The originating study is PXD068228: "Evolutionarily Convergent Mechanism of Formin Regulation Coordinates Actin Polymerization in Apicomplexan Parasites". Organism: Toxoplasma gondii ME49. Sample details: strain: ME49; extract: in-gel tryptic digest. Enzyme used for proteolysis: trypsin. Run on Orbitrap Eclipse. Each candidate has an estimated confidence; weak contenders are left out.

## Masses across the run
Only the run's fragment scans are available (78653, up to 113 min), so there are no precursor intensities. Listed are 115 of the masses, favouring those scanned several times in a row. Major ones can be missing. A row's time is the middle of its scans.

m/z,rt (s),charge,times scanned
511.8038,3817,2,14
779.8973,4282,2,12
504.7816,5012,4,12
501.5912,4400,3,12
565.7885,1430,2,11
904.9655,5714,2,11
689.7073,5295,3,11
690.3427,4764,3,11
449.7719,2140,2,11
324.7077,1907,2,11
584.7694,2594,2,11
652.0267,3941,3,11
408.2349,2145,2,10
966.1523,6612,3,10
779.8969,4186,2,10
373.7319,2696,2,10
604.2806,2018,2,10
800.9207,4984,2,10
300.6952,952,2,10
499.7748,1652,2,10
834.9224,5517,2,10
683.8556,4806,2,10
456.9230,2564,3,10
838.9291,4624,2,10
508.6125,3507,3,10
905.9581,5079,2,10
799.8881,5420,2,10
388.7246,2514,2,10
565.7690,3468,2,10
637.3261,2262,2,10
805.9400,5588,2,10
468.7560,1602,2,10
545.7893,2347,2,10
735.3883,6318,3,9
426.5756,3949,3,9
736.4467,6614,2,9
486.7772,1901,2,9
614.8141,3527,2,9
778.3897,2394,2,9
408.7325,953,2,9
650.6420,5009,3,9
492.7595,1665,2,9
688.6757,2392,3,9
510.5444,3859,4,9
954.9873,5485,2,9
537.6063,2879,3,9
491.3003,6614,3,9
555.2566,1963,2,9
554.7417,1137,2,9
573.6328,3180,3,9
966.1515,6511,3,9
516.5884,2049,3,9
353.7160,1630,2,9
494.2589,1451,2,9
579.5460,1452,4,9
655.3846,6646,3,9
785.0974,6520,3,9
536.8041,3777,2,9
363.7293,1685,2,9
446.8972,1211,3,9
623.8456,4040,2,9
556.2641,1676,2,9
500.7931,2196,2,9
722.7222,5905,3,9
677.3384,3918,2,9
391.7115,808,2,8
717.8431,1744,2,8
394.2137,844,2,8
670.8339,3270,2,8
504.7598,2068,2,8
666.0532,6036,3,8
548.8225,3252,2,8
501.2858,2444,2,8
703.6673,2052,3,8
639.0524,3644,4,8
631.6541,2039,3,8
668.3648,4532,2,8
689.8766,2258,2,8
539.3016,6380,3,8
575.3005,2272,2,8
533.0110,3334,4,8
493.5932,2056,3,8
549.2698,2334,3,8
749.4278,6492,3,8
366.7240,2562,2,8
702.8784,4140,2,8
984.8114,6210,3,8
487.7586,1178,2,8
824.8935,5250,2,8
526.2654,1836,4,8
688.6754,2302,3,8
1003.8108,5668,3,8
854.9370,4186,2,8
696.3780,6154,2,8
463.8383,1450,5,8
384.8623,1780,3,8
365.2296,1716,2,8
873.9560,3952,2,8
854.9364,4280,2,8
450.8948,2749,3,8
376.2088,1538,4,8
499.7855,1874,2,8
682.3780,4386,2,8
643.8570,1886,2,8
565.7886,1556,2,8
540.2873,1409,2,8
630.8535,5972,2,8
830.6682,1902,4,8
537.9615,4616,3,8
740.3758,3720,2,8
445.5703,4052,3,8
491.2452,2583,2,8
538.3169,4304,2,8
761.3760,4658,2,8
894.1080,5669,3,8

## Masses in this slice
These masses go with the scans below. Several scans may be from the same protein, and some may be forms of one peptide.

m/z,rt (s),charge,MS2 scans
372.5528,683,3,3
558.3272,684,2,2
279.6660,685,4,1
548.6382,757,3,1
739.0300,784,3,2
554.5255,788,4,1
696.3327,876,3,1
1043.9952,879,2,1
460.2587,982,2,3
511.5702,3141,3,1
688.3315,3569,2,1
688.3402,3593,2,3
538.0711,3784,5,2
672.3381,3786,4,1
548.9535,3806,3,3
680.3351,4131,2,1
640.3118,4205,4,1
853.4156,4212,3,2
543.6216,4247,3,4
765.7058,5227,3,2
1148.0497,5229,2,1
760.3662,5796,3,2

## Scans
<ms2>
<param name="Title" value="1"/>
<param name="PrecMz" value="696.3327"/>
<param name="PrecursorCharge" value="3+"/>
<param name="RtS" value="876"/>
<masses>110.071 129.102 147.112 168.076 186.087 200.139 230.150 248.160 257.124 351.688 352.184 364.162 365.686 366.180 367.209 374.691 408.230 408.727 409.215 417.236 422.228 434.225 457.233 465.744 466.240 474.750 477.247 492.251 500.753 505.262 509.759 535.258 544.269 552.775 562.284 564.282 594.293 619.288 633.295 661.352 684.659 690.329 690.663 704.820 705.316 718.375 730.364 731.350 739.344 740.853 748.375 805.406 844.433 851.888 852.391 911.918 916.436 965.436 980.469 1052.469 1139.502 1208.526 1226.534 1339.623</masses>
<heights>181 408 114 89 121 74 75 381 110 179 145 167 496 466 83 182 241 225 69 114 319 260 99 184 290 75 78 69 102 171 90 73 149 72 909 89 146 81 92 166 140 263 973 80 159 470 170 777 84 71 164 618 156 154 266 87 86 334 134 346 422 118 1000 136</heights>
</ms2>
Rank 1: QGAKPEHISSSC(+57.02)SGVGAGETK - high, 99%
Peak assignments:
imm(H): 110.071
y1-H2O: 129.102
y1: 147.112
b2-H2O: 168.076
b2: 186.087
int. AK: 200.139
y2-H2O: 230.150
y2: 248.160
b3: 257.124
int. PEH: 364.162
b7-H2O++: 365.686
b7-NH3++: 366.180
b4-H2O: 367.209
b7++: 374.691
b8-H2O++: 422.228
y4: 434.225
b9-H2O++: 465.744
b9-NH3++: 466.240
b9++: 474.750
int. PEHI: 477.247
y5: 505.262
y6-H2O: 544.269
b11-H2O++: 552.775
y6: 562.284
int. PEHIS: 564.282
b6-NH3: 594.293
y7: 661.352
parent-H2O+++: 690.329
parent-NH3+++: 690.663
b14-H2O++: 704.820
b14-NH3++: 705.316
y8: 718.375
b7-H2O: 730.364
b7-NH3: 731.350
b7: 748.375
y9: 805.406
b8-NH3: 844.433
y17++: 851.888
y17++ isotope: 852.391
y10: 965.436
y11: 1052.469
y12: 1139.502
y13-H2O: 1208.526
y13: 1226.534
y14: 1339.623

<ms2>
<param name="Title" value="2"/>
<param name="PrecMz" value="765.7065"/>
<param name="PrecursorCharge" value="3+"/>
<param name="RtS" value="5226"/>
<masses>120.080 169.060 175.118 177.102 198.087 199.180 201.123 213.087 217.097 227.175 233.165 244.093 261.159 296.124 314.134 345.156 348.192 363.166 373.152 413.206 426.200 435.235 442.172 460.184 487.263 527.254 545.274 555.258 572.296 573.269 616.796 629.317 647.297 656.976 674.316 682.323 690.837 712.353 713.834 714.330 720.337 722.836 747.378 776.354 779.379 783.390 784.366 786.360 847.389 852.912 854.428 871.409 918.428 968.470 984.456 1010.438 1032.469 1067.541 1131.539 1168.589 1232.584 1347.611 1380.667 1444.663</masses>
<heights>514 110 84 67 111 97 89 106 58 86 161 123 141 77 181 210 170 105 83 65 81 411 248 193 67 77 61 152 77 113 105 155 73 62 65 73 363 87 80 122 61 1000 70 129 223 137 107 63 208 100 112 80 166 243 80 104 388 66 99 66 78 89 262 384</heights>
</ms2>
Rank 1: EGGFSLFLPDTVNAAM(+15.99)GHPYR - fairly high, 90%
Peak assignments:
imm(F): 120.080
b2-H2O: 169.060
y1: 175.118
int. SL: 201.123
int. PD: 213.087
int. LF-CO: 233.165
b3: 244.093
int. LF: 261.159
int. PDT-H2O: 296.124
int. PDT: 314.134
int. FSL: 348.192
b4-H2O: 373.152
int. PDTV: 413.206
y3: 435.235
b5-H2O: 460.184
y4: 572.296
b6-H2O: 573.269
y11++: 616.796
y5: 629.317
y12++: 674.316
y13-CH4SO++: 690.837
y6-CH4SO: 712.353
y13-H2O++: 713.834
y13-NH3++: 714.330
b7-H2O: 720.337
y13++: 722.836
y14-CH4SO++: 747.378
y6: 776.354
y14++: 779.379
y7-CH4SO: 783.390
y7: 847.389
y15++: 852.912
y8-CH4SO: 854.428
y8: 918.428
y9-CH4SO: 968.470
y9: 1032.469
y10-CH4SO: 1067.541
y10: 1131.539
y11-CH4SO: 1168.589
y11: 1232.584
y12: 1347.611
y13-CH4SO: 1380.667
y13: 1444.663

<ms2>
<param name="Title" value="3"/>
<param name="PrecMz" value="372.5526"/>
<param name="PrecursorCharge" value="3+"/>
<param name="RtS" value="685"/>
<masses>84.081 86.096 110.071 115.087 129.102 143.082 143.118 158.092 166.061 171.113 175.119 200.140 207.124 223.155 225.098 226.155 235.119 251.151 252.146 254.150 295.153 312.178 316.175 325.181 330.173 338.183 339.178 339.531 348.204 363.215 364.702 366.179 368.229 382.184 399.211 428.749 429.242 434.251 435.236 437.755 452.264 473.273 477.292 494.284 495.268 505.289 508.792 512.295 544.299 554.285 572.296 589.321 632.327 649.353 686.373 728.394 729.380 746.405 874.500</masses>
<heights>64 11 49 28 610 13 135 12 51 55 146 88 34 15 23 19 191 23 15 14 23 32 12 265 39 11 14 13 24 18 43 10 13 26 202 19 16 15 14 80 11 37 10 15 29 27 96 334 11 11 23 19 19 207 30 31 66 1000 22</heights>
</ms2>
Rank 1: VAAKPHLSHR - high, 99%
Peak assignments:
imm(K-NH3): 84.081
imm(L/I): 86.096
imm(H): 110.071
int. AA-CO: 115.087
int. AA: 143.082
a2: 143.118
y1-NH3: 158.092
b2: 171.113
y1: 175.119
int. AK: 200.140
int. PH-CO: 207.124
int. HL-CO: 223.155
int. SH: 225.098
int. KP: 226.155
int. PH: 235.119
int. HL: 251.151
y2-NH3: 295.153
y2: 312.178
y5-H2O++: 316.175
y5++: 325.181
int. HLS: 338.183
y9+++: 339.531
int. PHL: 348.204
int. KPH: 363.215
y6-H2O++: 364.702
int. AAKP: 368.229
y3-NH3: 382.184
y3: 399.211
y7-H2O++: 428.749
y7-NH3++: 429.242
int. AKPH: 434.251
int. PHLS: 435.236
y7++: 437.755
y8++: 473.273
y4-H2O: 494.284
y4-NH3: 495.268
y9++: 508.792
y4: 512.295
int. PHLSH: 572.296
y5-NH3: 632.327
y5: 649.353
y6-H2O: 728.394
y6-NH3: 729.380
y6: 746.405
y7: 874.500

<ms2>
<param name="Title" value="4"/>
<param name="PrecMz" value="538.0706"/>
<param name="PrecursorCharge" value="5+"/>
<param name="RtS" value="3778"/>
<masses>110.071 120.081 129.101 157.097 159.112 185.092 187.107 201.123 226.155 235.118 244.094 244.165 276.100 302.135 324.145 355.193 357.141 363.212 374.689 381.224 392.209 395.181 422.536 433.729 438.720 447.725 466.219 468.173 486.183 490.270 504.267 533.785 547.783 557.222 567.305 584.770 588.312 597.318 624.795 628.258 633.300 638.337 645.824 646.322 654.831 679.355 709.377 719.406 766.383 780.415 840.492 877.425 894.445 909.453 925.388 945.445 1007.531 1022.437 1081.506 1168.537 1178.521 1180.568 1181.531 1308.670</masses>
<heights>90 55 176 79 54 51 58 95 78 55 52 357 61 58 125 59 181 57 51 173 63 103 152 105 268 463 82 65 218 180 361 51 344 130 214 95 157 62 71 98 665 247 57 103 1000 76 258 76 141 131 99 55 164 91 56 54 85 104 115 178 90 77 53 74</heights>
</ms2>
Rank 1: KGALGDHSQISVDIPSGDEAAAWHPK - high, 99%
Peak assignments:
imm(H): 110.071
b3-H2O++: 120.081
y1-H2O: 129.101
int. PS-CO: 157.097
int. SV-CO: 159.112
int. PS: 185.092
int. SV: 187.107
int. IS: 201.123
y2-H2O: 226.155
int. HP: 235.118
y2: 244.165
int. SVD: 302.135
int. WH: 324.145
y6++: 355.193
int. PSGD: 357.141
y3-H2O: 363.212
b8-H2O++: 374.689
y3: 381.224
int. AWH: 395.181
y12+++: 422.536
b9-H2O++: 438.720
b9++: 447.725
int. AAWH: 466.219
int. PSGDE: 486.183
b10++: 504.267
b11++: 547.783
int. PSGDEA: 557.222
y4: 567.305
y11++: 584.770
b12-H2O++: 588.312
b12++: 597.318
y12++: 633.300
y5: 638.337
b13-H2O++: 645.824
b13-NH3++: 646.322
b13++: 654.831
b7: 679.355
y6: 709.377
b8: 766.383
y7: 780.415
b9: 894.445
y8: 909.453
b19-NH3++: 945.445
b10: 1007.531
y10: 1081.506
y11: 1168.537

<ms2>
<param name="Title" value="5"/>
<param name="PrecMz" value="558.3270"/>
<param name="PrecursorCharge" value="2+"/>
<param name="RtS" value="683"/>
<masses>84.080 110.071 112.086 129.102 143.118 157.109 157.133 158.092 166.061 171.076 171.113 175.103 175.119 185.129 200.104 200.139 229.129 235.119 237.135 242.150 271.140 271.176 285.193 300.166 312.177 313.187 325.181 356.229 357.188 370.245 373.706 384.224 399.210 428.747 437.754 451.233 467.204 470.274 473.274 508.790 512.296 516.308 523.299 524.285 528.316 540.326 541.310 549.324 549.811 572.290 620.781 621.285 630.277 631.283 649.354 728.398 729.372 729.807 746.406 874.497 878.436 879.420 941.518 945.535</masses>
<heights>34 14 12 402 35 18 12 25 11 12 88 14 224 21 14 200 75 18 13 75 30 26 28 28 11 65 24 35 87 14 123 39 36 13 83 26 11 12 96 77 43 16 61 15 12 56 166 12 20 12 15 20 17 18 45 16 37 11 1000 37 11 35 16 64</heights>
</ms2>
The same neutral mass as scan 3, in a different charge state and at about the same time. Shared peaks include scan 3's y4, y5, y5++, y6, y7, y7++, y8++ and y9++.
Rank 1: VAAKPHLSHR - high, 99%
Peak assignments:
imm(K-NH3): 84.080
imm(H): 110.071
imm(R-NH3): 112.086
a2: 143.118
y1-H2O: 157.109
y1-NH3: 158.092
b2: 171.113
y1: 175.119
int. AK: 200.139
int. PH: 235.119
b3: 242.150
int. AAK: 271.176
y2: 312.177
y5++: 325.181
b4: 370.245
y6++: 373.706
y3: 399.210
y7-H2O++: 428.747
y7++: 437.754
y8++: 473.274
y9++: 508.790
y4: 512.296
parent-H2O++: 549.324
parent-NH3++: 549.811
int. PHLSH: 572.290
y5: 649.354
y6-H2O: 728.398
y6-NH3: 729.372
y6: 746.406
y7: 874.497
y8: 945.535

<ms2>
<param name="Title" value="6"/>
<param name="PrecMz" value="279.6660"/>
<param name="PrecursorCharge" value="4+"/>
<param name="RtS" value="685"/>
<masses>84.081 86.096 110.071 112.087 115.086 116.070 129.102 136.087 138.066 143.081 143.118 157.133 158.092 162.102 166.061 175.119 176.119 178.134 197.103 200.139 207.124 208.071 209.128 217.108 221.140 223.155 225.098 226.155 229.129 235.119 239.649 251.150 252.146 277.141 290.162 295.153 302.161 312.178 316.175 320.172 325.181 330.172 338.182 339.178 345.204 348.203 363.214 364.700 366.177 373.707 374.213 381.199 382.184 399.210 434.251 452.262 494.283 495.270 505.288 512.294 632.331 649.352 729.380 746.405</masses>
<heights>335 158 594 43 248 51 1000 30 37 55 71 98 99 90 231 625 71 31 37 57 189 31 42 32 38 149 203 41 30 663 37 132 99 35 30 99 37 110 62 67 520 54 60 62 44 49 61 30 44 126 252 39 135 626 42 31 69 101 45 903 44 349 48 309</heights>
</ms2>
Same neutral mass as scan 3, at another charge and at about the same time. The peaks in common include scan 3's y1, y2, y3, y4, y5, y5++ and y6.
Rank 1: VAAKPHLSHR - high, 99%
Peak assignments:
imm(K-NH3): 84.081
imm(L/I): 86.096
imm(H): 110.071
imm(R-NH3): 112.087
int. AA-CO: 115.086
int. AA: 143.081
a2: 143.118
y1-NH3: 158.092
y1: 175.119
int. SH-CO: 197.103
int. AK: 200.139
int. PH-CO: 207.124
int. HL-CO: 223.155
int. SH: 225.098
int. KP: 226.155
int. PH: 235.119
int. HL: 251.150
y2-NH3: 295.153
y2: 312.178
y5-H2O++: 316.175
int. HLS-H2O: 320.172
y5++: 325.181
int. HLS: 338.182
int. PHL: 348.203
int. KPH: 363.214
y6-H2O++: 364.700
y6++: 373.707
y3-H2O: 381.199
y3-NH3: 382.184
y3: 399.210
int. AKPH: 434.251
y4-H2O: 494.283
y4-NH3: 495.270
y4: 512.294
y5-NH3: 632.331
y5: 649.352
y6-NH3: 729.380
y6: 746.405

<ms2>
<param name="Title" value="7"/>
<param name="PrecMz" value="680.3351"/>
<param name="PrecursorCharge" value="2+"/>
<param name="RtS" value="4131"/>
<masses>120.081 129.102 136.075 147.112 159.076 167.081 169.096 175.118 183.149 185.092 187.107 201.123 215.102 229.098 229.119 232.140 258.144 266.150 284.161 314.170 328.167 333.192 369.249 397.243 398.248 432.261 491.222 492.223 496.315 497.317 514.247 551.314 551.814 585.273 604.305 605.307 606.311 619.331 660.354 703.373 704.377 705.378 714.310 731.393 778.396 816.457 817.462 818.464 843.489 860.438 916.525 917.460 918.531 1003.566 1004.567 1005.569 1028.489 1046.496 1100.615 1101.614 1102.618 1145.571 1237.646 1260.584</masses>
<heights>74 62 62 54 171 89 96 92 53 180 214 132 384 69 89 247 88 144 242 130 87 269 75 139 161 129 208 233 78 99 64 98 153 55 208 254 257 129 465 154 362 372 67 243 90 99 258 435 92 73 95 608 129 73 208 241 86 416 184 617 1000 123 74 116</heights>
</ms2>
Rank 1: VDVEGEAPMVWK - high, 99%
Peak assignments:
y1-H2O: 129.102
y1: 147.112
a2: 187.107
b2: 215.102
b3: 314.170
int. PMV: 328.167
y2: 333.192
y3: 432.261
int. PMVW: 514.247
y5: 660.354
y6: 731.393
y7: 860.438
y8: 917.460
y9-H2O: 1028.489
y9: 1046.496
y10: 1145.571
y11: 1260.584
Looks chimeric with: TGVPSVIVIGSDGR [z=2] - b2 159.076, y1 175.118, y2 232.140, b3 258.144, y5 491.222, y6 604.305, y7 703.373, y8 816.457

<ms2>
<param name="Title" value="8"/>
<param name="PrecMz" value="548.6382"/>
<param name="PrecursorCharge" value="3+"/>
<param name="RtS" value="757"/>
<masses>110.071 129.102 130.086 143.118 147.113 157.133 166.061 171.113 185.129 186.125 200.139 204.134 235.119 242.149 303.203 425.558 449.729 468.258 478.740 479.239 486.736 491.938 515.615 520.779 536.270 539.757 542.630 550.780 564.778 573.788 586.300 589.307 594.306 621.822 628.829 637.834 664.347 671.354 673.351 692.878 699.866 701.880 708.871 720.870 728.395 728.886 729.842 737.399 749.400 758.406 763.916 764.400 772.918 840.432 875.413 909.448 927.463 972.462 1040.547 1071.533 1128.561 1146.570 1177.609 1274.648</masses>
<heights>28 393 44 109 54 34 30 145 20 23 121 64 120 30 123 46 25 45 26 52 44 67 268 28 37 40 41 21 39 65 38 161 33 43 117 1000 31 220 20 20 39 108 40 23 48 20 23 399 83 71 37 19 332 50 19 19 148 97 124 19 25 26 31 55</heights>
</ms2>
Relative to scan 5, the neutral mass is about 528.25 Da heavier. The peaks in common include that scan's b2 and b3. Moved by the same mass, divided by the ion's charge: that scan's y2 to 840.432 (y7 here), y3 to 927.463 (y8 here), y4 to 1040.547 (y9 here), y5 to 1177.609 (y10 here), y5++ to 589.307 (y10++ here).
Rank 1: VAAKPHLSHREDVGK - high, 99%
Peak assignments:
imm(H): 110.071
y1-H2O: 129.102
y1-NH3: 130.086
a2: 143.118
y1: 147.113
b2: 171.113
y2-H2O: 186.125
int. AK: 200.139
y2: 204.134
int. PH: 235.119
b3: 242.149
y3: 303.203
y12+++: 468.258
y13+++: 491.938
y14+++: 515.615
y9++: 520.779
parent-H2O+++: 542.630
y10++: 589.307
y11-H2O++: 628.829
y11++: 637.834
b12++: 671.354
y12-H2O++: 692.878
y12++: 701.880
y13-H2O++: 728.395
y13-NH3++: 728.886
y13++: 737.399
b14++: 749.400
y14-H2O++: 763.916
y14-NH3++: 764.400
y14++: 772.918
y7: 840.432
y8-H2O: 909.448
y8: 927.463
y9: 1040.547
y10: 1177.609
y11: 1274.648

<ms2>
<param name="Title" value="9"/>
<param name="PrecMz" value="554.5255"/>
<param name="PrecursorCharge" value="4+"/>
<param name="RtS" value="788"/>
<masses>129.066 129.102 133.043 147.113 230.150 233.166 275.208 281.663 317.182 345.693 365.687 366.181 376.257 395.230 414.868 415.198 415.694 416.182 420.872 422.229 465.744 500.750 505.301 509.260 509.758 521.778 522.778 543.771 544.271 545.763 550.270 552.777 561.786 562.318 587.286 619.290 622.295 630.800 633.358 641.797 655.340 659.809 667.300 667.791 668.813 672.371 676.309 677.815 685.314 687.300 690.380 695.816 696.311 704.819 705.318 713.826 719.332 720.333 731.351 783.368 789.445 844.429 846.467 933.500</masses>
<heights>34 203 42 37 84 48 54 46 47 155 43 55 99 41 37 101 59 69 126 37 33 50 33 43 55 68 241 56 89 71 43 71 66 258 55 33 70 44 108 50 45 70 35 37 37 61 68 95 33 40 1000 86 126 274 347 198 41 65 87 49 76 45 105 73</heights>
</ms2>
Compared with scan 1, the neutral mass is about 128.10 Da heavier. The peaks in common include that scan's y1. Shifted by that mass: that scan's y2 to 376.257 (y3 here), y4 to 562.318 (y5 here), y5 to 633.358 (y6 here), y6 to 690.380 (y7 here), y7 to 789.445 (y8 here).
Rank 1: QGAKPEHISSSC(+57.02)SGVGAGETKK - high, 99%
Peak assignments:
int. GA: 129.066
y1-H2O: 129.102
imm(C(cam)): 133.043
y1: 147.113
int. TK: 230.150
y2: 275.208
y5++: 281.663
y6++: 317.182
y7++: 345.693
b7-H2O++: 365.687
b7-NH3++: 366.181
y3: 376.257
y8++: 395.230
b8-H2O++: 422.229
b9-H2O++: 465.744
y4: 505.301
b10-H2O++: 509.260
b10-NH3++: 509.758
parent-NH3++++: 550.270
b11-H2O++: 552.777
b11++: 561.786
y5: 562.318
y6: 633.358
b12++: 641.797
y14-H2O++: 668.813
y7-H2O: 672.371
b13-H2O++: 676.309
y14++: 677.815
b13++: 685.314
y7: 690.380
b14-H2O++: 704.819
b14-NH3++: 705.318
b14++: 713.826
b7-NH3: 731.351
b16-NH3++: 783.368
y8: 789.445
b8-NH3: 844.429
y9: 846.467
y10: 933.500

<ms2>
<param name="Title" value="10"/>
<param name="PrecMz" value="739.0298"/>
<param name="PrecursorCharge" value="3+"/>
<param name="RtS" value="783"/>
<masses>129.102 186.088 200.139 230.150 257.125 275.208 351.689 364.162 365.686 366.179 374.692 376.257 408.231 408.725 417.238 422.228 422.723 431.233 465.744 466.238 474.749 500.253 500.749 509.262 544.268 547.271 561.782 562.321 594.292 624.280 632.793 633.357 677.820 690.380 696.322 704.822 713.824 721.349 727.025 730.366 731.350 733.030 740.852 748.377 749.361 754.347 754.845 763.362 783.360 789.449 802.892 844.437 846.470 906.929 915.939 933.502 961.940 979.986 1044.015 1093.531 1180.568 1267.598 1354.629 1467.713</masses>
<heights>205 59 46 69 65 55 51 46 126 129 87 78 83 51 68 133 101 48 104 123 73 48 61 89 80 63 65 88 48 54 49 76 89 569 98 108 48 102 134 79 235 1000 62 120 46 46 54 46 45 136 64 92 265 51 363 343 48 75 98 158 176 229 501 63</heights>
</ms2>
Same neutral mass as scan 9, at another charge and at about the same time. The peaks in common include that scan's y3, y5, y6, y7, y8, y9, y10 and y14++.
Rank 1: QGAKPEHISSSC(+57.02)SGVGAGETKK - high, 99%
Peak assignments:
y1-H2O: 129.102
b2: 186.088
int. AK: 200.139
int. TK: 230.150
b3: 257.125
y2: 275.208
int. PEH: 364.162
b7-H2O++: 365.686
b7-NH3++: 366.179
b7++: 374.692
y3: 376.257
b8-H2O++: 422.228
b8-NH3++: 422.723
b8++: 431.233
b9-H2O++: 465.744
b9-NH3++: 466.238
b9++: 474.749
b10-H2O++: 509.262
y11++: 547.271
b11++: 561.782
y5: 562.321
b6-NH3: 594.292
b12-H2O++: 632.793
y6: 633.357
y14++: 677.820
y7: 690.380
b14-H2O++: 704.822
b14++: 713.824
b7-H2O: 730.366
b7-NH3: 731.350
parent-H2O+++: 733.030
b7: 748.377
b15-H2O++: 754.347
b15-NH3++: 754.845
b15++: 763.362
b16-NH3++: 783.360
y8: 789.449
y16++: 802.892
b8-NH3: 844.437
y9: 846.470
y18-H2O++: 906.929
y18++: 915.939
y10: 933.502
b20-H2O++: 961.940
y19++: 979.986
y21++: 1044.015
y11: 1093.531
y12: 1180.568
y13: 1267.598
y14: 1354.629
y15: 1467.713

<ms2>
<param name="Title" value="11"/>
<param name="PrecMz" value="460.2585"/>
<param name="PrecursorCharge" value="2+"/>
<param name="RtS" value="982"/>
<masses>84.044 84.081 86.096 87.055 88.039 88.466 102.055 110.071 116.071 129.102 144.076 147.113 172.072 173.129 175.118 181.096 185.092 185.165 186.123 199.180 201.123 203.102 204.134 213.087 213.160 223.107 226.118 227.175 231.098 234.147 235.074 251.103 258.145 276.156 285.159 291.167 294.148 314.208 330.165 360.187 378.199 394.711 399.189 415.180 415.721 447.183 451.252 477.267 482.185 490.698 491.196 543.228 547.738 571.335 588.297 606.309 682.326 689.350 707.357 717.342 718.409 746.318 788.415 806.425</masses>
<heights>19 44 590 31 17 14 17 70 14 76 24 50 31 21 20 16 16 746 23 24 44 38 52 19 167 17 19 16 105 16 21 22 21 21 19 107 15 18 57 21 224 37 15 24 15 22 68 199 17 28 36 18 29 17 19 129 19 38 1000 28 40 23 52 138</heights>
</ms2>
Rank 1: LVTEVSSGK - high, 99%
Peak assignments:
imm(E-H2O): 84.044
imm(K-NH3): 84.081
imm(L/I): 86.096
imm(E): 102.055
y1-H2O: 129.102
y1: 147.113
int. VT-CO: 173.129
a2: 185.165
y2-H2O: 186.123
int. VT: 201.123
int. TE-CO: 203.102
y2: 204.134
int. TE-H2O: 213.087
b2: 213.160
int. TE: 231.098
y3: 291.167
b3: 314.208
int. VTE: 330.165
y4-H2O: 360.187
y4: 378.199
y8-H2O++: 394.711
parent-H2O++: 451.252
y5: 477.267
y6-H2O: 588.297
y6: 606.309
y7-H2O: 689.350
y7: 707.357
y8-H2O: 788.415
y8: 806.425

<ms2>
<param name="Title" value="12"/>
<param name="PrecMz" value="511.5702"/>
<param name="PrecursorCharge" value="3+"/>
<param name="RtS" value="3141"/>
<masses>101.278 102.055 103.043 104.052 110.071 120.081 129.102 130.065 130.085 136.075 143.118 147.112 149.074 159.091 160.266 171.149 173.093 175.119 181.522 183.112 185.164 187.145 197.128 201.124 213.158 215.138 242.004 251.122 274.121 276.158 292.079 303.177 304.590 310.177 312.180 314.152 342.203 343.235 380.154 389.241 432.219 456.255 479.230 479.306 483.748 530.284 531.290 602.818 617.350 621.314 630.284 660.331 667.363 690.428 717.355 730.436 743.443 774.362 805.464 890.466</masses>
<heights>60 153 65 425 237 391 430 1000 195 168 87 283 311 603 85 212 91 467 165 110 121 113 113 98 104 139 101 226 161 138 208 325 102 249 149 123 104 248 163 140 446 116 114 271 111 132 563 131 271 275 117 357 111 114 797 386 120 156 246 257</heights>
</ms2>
Rank 1: SGPSSVDWGEVEQR - high, 99%
Peak assignments:
imm(E): 102.055
imm(W): 159.091
y1: 175.119
y2: 303.177
y3: 432.219
y4: 531.290
b7: 630.284
y5: 660.331
y6: 717.355

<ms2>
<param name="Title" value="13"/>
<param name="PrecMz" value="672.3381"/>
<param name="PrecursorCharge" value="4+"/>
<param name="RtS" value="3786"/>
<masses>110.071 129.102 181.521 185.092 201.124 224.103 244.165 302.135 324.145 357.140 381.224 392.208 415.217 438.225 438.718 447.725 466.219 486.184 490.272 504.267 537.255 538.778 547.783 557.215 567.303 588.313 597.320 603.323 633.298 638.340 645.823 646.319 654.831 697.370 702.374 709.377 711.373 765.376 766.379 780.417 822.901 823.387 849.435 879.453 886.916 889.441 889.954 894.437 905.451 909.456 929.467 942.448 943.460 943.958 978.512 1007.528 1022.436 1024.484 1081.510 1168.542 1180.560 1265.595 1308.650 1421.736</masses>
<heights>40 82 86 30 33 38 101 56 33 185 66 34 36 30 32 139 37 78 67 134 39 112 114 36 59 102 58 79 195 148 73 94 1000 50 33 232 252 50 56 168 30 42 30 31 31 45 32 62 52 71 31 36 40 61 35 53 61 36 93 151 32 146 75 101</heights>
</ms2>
The same neutral mass as scan 4, at another charge and at about the same time. Shared peaks include that scan's y4, y5, y6, y7, y8, y10, y11 and y12++.
Rank 1: KGALGDHSQISVDIPSGDEAAAWHPK - high, 99%
Peak assignments:
imm(H): 110.071
y1-H2O: 129.102
int. PS: 185.092
int. IS: 201.124
y2: 244.165
int. SVD: 302.135
int. WH: 324.145
int. PSGD: 357.140
y3: 381.224
int. ISVD: 415.217
b9-H2O++: 438.718
b9++: 447.725
int. AAWH: 466.219
int. PSGDE: 486.184
b10++: 504.267
b11-H2O++: 538.778
b11++: 547.783
y4: 567.303
b12-H2O++: 588.313
b12++: 597.320
y12++: 633.298
y5: 638.340
b13-H2O++: 645.823
b13-NH3++: 646.319
b13++: 654.831
y6: 709.377
b14++: 711.373
b8: 766.379
y7: 780.417
b18++: 889.441
b9: 894.437
y8: 909.456
b10: 1007.528
y9: 1024.484
y10: 1081.510
y11: 1168.542
y12: 1265.595
b13: 1308.650
b14: 1421.736

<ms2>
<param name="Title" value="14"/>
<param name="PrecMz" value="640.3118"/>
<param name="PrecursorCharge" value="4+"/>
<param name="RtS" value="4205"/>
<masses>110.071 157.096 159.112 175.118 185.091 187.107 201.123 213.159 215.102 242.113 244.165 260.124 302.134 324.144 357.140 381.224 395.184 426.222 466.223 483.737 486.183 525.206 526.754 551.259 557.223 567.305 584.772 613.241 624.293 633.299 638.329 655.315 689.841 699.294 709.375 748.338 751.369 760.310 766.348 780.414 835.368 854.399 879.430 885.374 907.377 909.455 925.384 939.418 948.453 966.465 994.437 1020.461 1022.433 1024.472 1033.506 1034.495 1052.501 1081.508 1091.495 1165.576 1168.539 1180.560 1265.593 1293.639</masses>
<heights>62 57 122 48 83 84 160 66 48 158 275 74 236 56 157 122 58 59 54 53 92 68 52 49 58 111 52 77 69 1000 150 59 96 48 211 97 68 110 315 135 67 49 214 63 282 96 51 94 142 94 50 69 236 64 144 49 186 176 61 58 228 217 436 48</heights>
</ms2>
Compared with scan 4, this peptide measures about 128.10 Da lighter. Shared peaks include that scan's y4, y6, y7, y8, y10, y11, y11++ and y12++. Moved by the same mass, divided by the ion's charge: that scan's b7 to 551.259 (b6 here), b9 to 766.348 (b8 here), b10 to 879.430 (b9 here), b11++ to 483.737 (b10++ here).
Rank 1: GALGDHSQISVDIPSGDEAAAWHPK - high, 99%
Peak assignments:
imm(H): 110.071
int. PS-CO: 157.096
int. SV-CO: 159.112
int. PS: 185.091
int. SV: 187.107
int. IS: 201.123
int. VD: 215.102
int. PSG: 242.113
y2: 244.165
int. SVD: 302.134
int. WH: 324.144
int. PSGD: 357.140
y3: 381.224
int. AWH: 395.184
b10++: 483.737
int. PSGDE: 486.183
b6: 551.259
int. PSGDEA: 557.223
y4: 567.305
y11++: 584.772
y12-H2O++: 624.293
y12++: 633.299
y13++: 689.841
y6: 709.375
b8-H2O: 748.338
b8: 766.348
y7: 780.414
b9: 879.430
y8: 909.455
b10-H2O: 948.453
b10: 966.465
y10: 1081.508
y11: 1168.539
b12: 1180.560
y12: 1265.593
b13: 1293.639

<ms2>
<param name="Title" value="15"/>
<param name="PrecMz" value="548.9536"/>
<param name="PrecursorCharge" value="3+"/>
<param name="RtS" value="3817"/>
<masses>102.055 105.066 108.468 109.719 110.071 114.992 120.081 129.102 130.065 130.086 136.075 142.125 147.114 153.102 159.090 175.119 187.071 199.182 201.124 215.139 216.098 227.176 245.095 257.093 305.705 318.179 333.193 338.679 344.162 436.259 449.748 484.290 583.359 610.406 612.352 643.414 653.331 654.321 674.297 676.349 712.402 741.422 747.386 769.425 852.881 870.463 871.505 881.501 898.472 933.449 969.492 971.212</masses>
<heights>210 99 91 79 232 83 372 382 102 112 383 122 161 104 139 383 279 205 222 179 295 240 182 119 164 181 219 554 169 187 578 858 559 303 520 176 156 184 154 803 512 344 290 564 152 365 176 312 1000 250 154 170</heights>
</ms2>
Rank 1: IRVDVEGEAPM(+15.99)VWK - high, 99%
Peak assignments:
imm(E): 102.055
y1-H2O: 129.102
y1-NH3: 130.086
y1: 147.114
imm(W): 159.090
int. EG: 187.071
int. PM(+15.99): 245.095
y2: 333.193
y5++: 338.679
int. PM(+15.99)V: 344.162
b4: 484.290
b5: 583.359
y5-CH4SO: 612.352
y5: 676.349
b6: 712.402
y6: 747.386
b7: 769.425
b8: 898.472
y8: 933.449
b9: 969.492

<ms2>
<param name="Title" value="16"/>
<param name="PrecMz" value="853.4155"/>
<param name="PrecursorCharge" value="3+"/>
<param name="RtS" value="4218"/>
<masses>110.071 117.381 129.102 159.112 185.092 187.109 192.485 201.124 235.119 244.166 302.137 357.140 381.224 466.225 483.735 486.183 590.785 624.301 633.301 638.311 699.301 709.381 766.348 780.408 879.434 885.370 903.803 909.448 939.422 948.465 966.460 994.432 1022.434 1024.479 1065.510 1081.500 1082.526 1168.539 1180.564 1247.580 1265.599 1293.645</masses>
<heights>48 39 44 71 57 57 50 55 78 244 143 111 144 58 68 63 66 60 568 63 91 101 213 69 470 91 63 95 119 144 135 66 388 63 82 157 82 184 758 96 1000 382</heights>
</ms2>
The same neutral mass as scan 14, in a different charge state and at about the same time. Recurring here: scan 14's y3, y6, y7, y8, y10, y11, y12 and y12++.
Rank 1: GALGDHSQISVDIPSGDEAAAWHPK - high, 99%
Peak assignments:
imm(H): 110.071
y1-H2O: 129.102
int. SV-CO: 159.112
int. PS: 185.092
int. SV: 187.109
int. IS: 201.124
int. HP: 235.119
y2: 244.166
int. SVD: 302.137
int. PSGD: 357.140
y3: 381.224
b10++: 483.735
int. PSGDE: 486.183
b12++: 590.785
y12-H2O++: 624.301
y12++: 633.301
b13-H2O++: 638.311
y6: 709.381
b8: 766.348
y7: 780.408
b9: 879.434
y8: 909.448
b10-H2O: 948.465
b10: 966.460
y9: 1024.479
y10: 1081.500
y11: 1168.539
b12: 1180.564
y12-H2O: 1247.580
y12: 1265.599
b13: 1293.645

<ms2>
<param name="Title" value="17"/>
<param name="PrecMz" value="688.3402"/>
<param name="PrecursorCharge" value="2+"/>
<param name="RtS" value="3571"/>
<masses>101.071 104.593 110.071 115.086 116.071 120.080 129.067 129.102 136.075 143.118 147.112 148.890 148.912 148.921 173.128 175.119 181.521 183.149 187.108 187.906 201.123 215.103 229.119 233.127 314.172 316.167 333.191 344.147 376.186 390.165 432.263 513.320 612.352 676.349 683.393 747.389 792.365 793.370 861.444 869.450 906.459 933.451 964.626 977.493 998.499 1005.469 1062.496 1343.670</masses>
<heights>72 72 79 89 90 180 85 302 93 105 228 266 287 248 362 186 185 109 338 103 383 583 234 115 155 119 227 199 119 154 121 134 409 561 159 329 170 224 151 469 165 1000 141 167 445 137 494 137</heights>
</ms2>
Against scan 7, the neutral mass is about 16.01 Da heavier. Recurring here: that scan's b2, b3, y1, y2 and y3. Moved by the same mass: scan 7's y5 to 676.349, y6 to 747.389, y8 to 933.451, y9 to 1062.496.
Rank 1: VDVEGEAPM(+15.99)VWK - fairly high, 90%
Peak assignments:
y1-H2O: 129.102
y1: 147.112
a2: 187.108
b2: 215.103
b3: 314.172
y2-NH3: 316.167
y2: 333.191
int. DVE: 344.147
y3: 432.263
y5-CH4SO: 612.352
y5: 676.349
y6-CH4SO: 683.393
y6: 747.389
y8-CH4SO: 869.450
y8: 933.451
y9-CH4SO: 998.499
y9: 1062.496

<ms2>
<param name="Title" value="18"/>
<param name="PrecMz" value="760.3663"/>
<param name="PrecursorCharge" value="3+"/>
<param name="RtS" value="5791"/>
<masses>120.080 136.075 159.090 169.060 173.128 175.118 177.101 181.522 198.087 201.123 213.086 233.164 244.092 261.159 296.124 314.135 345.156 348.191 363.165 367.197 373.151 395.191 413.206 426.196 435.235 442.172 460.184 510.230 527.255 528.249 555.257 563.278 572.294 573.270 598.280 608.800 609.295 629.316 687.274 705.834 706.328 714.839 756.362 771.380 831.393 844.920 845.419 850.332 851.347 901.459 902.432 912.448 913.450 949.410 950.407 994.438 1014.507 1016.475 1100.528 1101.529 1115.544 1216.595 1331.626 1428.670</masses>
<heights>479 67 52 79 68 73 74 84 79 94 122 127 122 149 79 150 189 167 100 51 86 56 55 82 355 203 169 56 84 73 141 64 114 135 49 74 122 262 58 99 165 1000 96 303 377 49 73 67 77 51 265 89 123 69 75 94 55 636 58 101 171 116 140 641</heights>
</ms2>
Relative to scan 2, the neutral mass is about 16.02 Da lighter. Shared peaks include that scan's b3, y1, y3, y4 and y5. Moved by the same mass, divided by the ion's charge: that scan's y10 to 1115.544, y11++ to 608.800, y13 to 1428.670, y13++ to 714.839, y14++ to 771.380.
Rank 1: EGGFSLFLPDTVNAAMGHPYR - high, 99%
Peak assignments:
imm(F): 120.080
imm(Y): 136.075
b2-H2O: 169.060
int. SL-CO: 173.128
y1: 175.118
int. SL: 201.123
int. PD: 213.086
int. LF-CO: 233.164
b3: 244.092
int. LF: 261.159
int. PDT-H2O: 296.124
int. PDT: 314.135
int. FSL: 348.191
b4-H2O: 373.151
int. PDTV: 413.206
y3: 435.235
b5-H2O: 460.184
y4: 572.294
b6-H2O: 573.270
int. PDTVNA: 598.280
y11++: 608.800
y5: 629.316
y13-H2O++: 705.834
y13-NH3++: 706.328
y13++: 714.839
y14++: 771.380
y7: 831.393
y15++: 844.920
y15++ isotope: 845.419
y16++: 901.459
y8: 902.432
y9: 1016.475
y10: 1115.544
y11: 1216.595
y12: 1331.626
y13: 1428.670

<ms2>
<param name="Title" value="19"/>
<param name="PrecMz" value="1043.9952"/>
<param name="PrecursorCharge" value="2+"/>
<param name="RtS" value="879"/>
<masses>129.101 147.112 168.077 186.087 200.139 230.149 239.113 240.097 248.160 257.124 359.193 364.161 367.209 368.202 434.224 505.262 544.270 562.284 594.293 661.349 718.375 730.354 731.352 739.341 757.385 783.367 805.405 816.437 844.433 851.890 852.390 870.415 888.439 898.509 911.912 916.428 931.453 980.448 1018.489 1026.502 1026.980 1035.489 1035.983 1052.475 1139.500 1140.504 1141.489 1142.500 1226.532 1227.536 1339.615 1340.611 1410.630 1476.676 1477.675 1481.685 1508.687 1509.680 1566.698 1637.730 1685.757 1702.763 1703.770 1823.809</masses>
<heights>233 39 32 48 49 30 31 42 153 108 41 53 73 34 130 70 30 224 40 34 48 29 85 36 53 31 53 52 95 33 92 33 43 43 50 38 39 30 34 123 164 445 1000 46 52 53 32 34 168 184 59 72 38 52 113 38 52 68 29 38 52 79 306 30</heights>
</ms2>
Same neutral mass as scan 1, at another charge and at about the same time. Shared peaks include that scan's y7, y8, y9, y11, y12, y13, y14 and y17++.
Rank 1: QGAKPEHISSSC(+57.02)SGVGAGETK - high, 99%
Peak assignments:
y1-H2O: 129.101
y1: 147.112
b2-H2O: 168.077
b2: 186.087
int. AK: 200.139
y2-H2O: 230.149
b3-H2O: 239.113
b3-NH3: 240.097
y2: 248.160
b3: 257.124
y3-H2O: 359.193
int. PEH: 364.161
b4-H2O: 367.209
y4: 434.224
y5: 505.262
y6-H2O: 544.270
y6: 562.284
b6-NH3: 594.293
y7: 661.349
y8: 718.375
b7-H2O: 730.354
b7-NH3: 731.352
y9: 805.405
b8-NH3: 844.433
y17++: 851.890
b19-NH3++: 911.912
b9-NH3: 931.453
b10-NH3: 1018.489
parent-NH3++: 1035.489
parent-NH3++ isotope: 1035.983
y11: 1052.475
y12: 1139.500
y12 isotope: 1140.504
y13: 1226.532
y13 isotope: 1227.536
y14: 1339.615
y14 isotope: 1340.611
y15: 1476.676
b15-NH3: 1508.687
b15-NH3 isotope: 1509.680
y17-NH3: 1685.757
y17: 1702.763

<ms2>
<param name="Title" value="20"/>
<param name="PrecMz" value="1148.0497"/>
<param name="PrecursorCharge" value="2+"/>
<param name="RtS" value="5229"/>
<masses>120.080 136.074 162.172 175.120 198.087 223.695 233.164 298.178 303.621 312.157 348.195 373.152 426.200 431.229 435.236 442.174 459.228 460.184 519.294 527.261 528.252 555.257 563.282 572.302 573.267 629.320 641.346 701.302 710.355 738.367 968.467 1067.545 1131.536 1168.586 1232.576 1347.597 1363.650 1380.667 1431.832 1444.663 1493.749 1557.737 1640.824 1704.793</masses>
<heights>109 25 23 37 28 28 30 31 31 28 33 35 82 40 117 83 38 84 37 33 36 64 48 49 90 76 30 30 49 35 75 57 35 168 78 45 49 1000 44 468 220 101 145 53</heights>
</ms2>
The same neutral mass as scan 2, at another charge and at about the same time. Recurring here: that scan's y1, y3, y4, y5, y10, y11, y12 and y13.
Rank 1: EGGFSLFLPDTVNAAM(+15.99)GHPYR - high, 99%
Peak assignments:
imm(F): 120.080
imm(Y): 136.074
y1: 175.120
b4-H2O: 373.152
y3: 435.236
b5-H2O: 460.184
y4-NH3: 555.257
y4: 572.302
b6-H2O: 573.267
y5: 629.320
y9-CH4SO: 968.467
y10-CH4SO: 1067.545
y10: 1131.536
y11-CH4SO: 1168.586
y11: 1232.576
y12: 1347.597
y13-CH4SO: 1380.667
y13: 1444.663
y14-CH4SO: 1493.749
y14: 1557.737
y15-CH4SO: 1640.824
y15: 1704.793

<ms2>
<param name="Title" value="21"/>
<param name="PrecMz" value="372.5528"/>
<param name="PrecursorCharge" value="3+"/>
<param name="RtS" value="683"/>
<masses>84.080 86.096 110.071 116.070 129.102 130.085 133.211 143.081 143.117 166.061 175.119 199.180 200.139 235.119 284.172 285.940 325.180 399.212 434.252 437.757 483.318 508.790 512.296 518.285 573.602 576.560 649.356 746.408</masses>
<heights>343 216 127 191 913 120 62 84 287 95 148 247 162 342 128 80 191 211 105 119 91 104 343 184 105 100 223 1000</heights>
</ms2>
Same precursor as scan 3 and at about the same time. Recurring here: that scan's y1, y3, y4, y5, y5++, y6, y7++ and y9++.
Rank 1: VAAKPHLSHR - high, 99%
Peak assignments:
imm(K-NH3): 84.080
imm(L/I): 86.096
imm(H): 110.071
int. AA: 143.081
a2: 143.117
y1: 175.119
int. AK: 200.139
int. PH: 235.119
y5++: 325.180
y3: 399.212
int. AKPH: 434.252
y7++: 437.757
y9++: 508.790
y4: 512.296
y5: 649.356
y6: 746.408

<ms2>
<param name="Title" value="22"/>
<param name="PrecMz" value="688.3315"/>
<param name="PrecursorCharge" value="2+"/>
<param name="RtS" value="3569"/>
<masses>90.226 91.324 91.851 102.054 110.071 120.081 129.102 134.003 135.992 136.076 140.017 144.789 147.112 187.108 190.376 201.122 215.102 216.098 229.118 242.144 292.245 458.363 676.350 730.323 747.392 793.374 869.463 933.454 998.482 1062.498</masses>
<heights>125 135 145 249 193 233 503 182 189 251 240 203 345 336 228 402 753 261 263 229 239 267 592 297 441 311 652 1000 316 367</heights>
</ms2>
The same precursor as scan 17 and at about the same time. Shared peaks include that scan's b2, y1, y5, y6, y8 and y9.
Rank 1: VDVEGEAPM(+15.99)VWK - high, 99%
Peak assignments:
imm(E): 102.054
y1-H2O: 129.102
y1: 147.112
a2: 187.108
b2: 215.102
y5: 676.350
y6: 747.392
y8: 933.454
y9: 1062.498

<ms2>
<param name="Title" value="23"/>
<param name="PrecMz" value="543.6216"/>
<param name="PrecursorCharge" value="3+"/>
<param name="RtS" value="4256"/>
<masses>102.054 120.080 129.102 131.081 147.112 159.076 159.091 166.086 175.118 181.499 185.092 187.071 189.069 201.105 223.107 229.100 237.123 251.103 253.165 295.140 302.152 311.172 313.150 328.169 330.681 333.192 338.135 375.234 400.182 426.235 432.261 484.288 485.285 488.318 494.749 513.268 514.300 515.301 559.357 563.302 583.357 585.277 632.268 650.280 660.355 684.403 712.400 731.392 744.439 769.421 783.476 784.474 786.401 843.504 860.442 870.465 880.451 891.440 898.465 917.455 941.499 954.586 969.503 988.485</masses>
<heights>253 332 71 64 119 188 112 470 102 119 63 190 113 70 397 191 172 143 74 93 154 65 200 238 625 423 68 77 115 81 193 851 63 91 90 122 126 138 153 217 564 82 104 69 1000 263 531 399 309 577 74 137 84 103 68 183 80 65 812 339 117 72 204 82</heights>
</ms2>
Against scan 15, this peptide measures about 16.00 Da lighter. Recurring here: that scan's b4, b5, b6, b7, b8, b9, y1 and y2. Moved by the same mass, divided by the ion's charge: scan 15's y5 to 660.355, y5++ to 330.681, y6 to 731.392, y8 to 917.455.
Rank 1: IRVDVEGEAPMVWK - high, 99%
Peak assignments:
imm(E): 102.054
y1-H2O: 129.102
y1: 147.112
int. EG-CO: 159.076
imm(W): 159.091
int. EG: 187.071
int. PM-CO: 201.105
int. PM: 229.100
b2-NH3: 253.165
int. PMV: 328.169
y5++: 330.681
y2: 333.192
y3: 432.261
b4: 484.288
y4: 563.302
b5: 583.357
y5: 660.355
b6: 712.400
y6: 731.392
b7: 769.421
y7: 860.442
a8: 870.465
b8-H2O: 880.451
b8: 898.465
y8: 917.455
b9: 969.503
Looks chimeric with: MGLVGLPNVGK [z=2] - b2 189.069, b3 302.152, y5 514.300, y7 684.403, y8 783.476

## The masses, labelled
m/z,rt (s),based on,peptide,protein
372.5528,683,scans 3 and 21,VAAKPHLSHR,Uncharacterized protein (A0A125YIE5)
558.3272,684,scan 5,VAAKPHLSHR,Uncharacterized protein (A0A125YIE5)
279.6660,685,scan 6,VAAKPHLSHR,Uncharacterized protein (A0A125YIE5)
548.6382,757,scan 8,VAAKPHLSHREDVGK,Uncharacterized protein (A0A125YIE5)
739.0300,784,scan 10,QGAKPEHISSSC(+57.02)SGVGAGETKK,Uncharacterized protein (A0A125YIE5)
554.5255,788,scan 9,QGAKPEHISSSC(+57.02)SGVGAGETKK,Uncharacterized protein (A0A125YIE5)
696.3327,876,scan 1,QGAKPEHISSSC(+57.02)SGVGAGETK,Uncharacterized protein (A0A125YIE5)
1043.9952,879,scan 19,QGAKPEHISSSC(+57.02)SGVGAGETK,Uncharacterized protein (A0A125YIE5)
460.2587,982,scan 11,LVTEVSSGK,Uncharacterized protein (A0A125YIE5)
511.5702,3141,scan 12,SGPSSVDWGEVEQR,Uncharacterized protein (A0A125YIE5)
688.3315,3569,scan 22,VDVEGEAPM(+15.99)VWK,Uncharacterized protein (A0A125YIE5)
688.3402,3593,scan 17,VDVEGEAPM(+15.99)VWK,Uncharacterized protein (A0A125YIE5)
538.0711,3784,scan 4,KGALGDHSQISVDIPSGDEAAAWHPK,Uncharacterized protein (A0A125YIE5)
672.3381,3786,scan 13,KGALGDHSQISVDIPSGDEAAAWHPK,Uncharacterized protein (A0A125YIE5)
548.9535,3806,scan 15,IRVDVEGEAPM(+15.99)VWK,Uncharacterized protein (A0A125YIE5)
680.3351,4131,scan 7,VDVEGEAPMVWK,Uncharacterized protein (A0A125YIE5)
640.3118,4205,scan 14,GALGDHSQISVDIPSGDEAAAWHPK,Uncharacterized protein (A0A125YIE5)
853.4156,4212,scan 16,GALGDHSQISVDIPSGDEAAAWHPK,Uncharacterized protein (A0A125YIE5)
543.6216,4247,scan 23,IRVDVEGEAPMVWK,Uncharacterized protein (A0A125YIE5)
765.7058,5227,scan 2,EGGFSLFLPDTVNAAM(+15.99)GHPYR,Uncharacterized protein (A0A125YIE5)
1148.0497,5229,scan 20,EGGFSLFLPDTVNAAM(+15.99)GHPYR,Uncharacterized protein (A0A125YIE5)
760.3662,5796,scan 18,EGGFSLFLPDTVNAAMGHPYR,Uncharacterized protein (A0A125YIE5)

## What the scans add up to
- Scans 1, 2, 3, 4, 5, 6, 7, 8, 9, 10, 11, 12, 13, 14, 15, 16, 17, 18, 19, 20, 21, 22 and 23: 11 peptides of Uncharacterized protein (TGME49_250820, A0A125YIE5). These scans cover residues 191-199, 223-237, 279-306, 313-359 and 373-393 of its 1156 residues.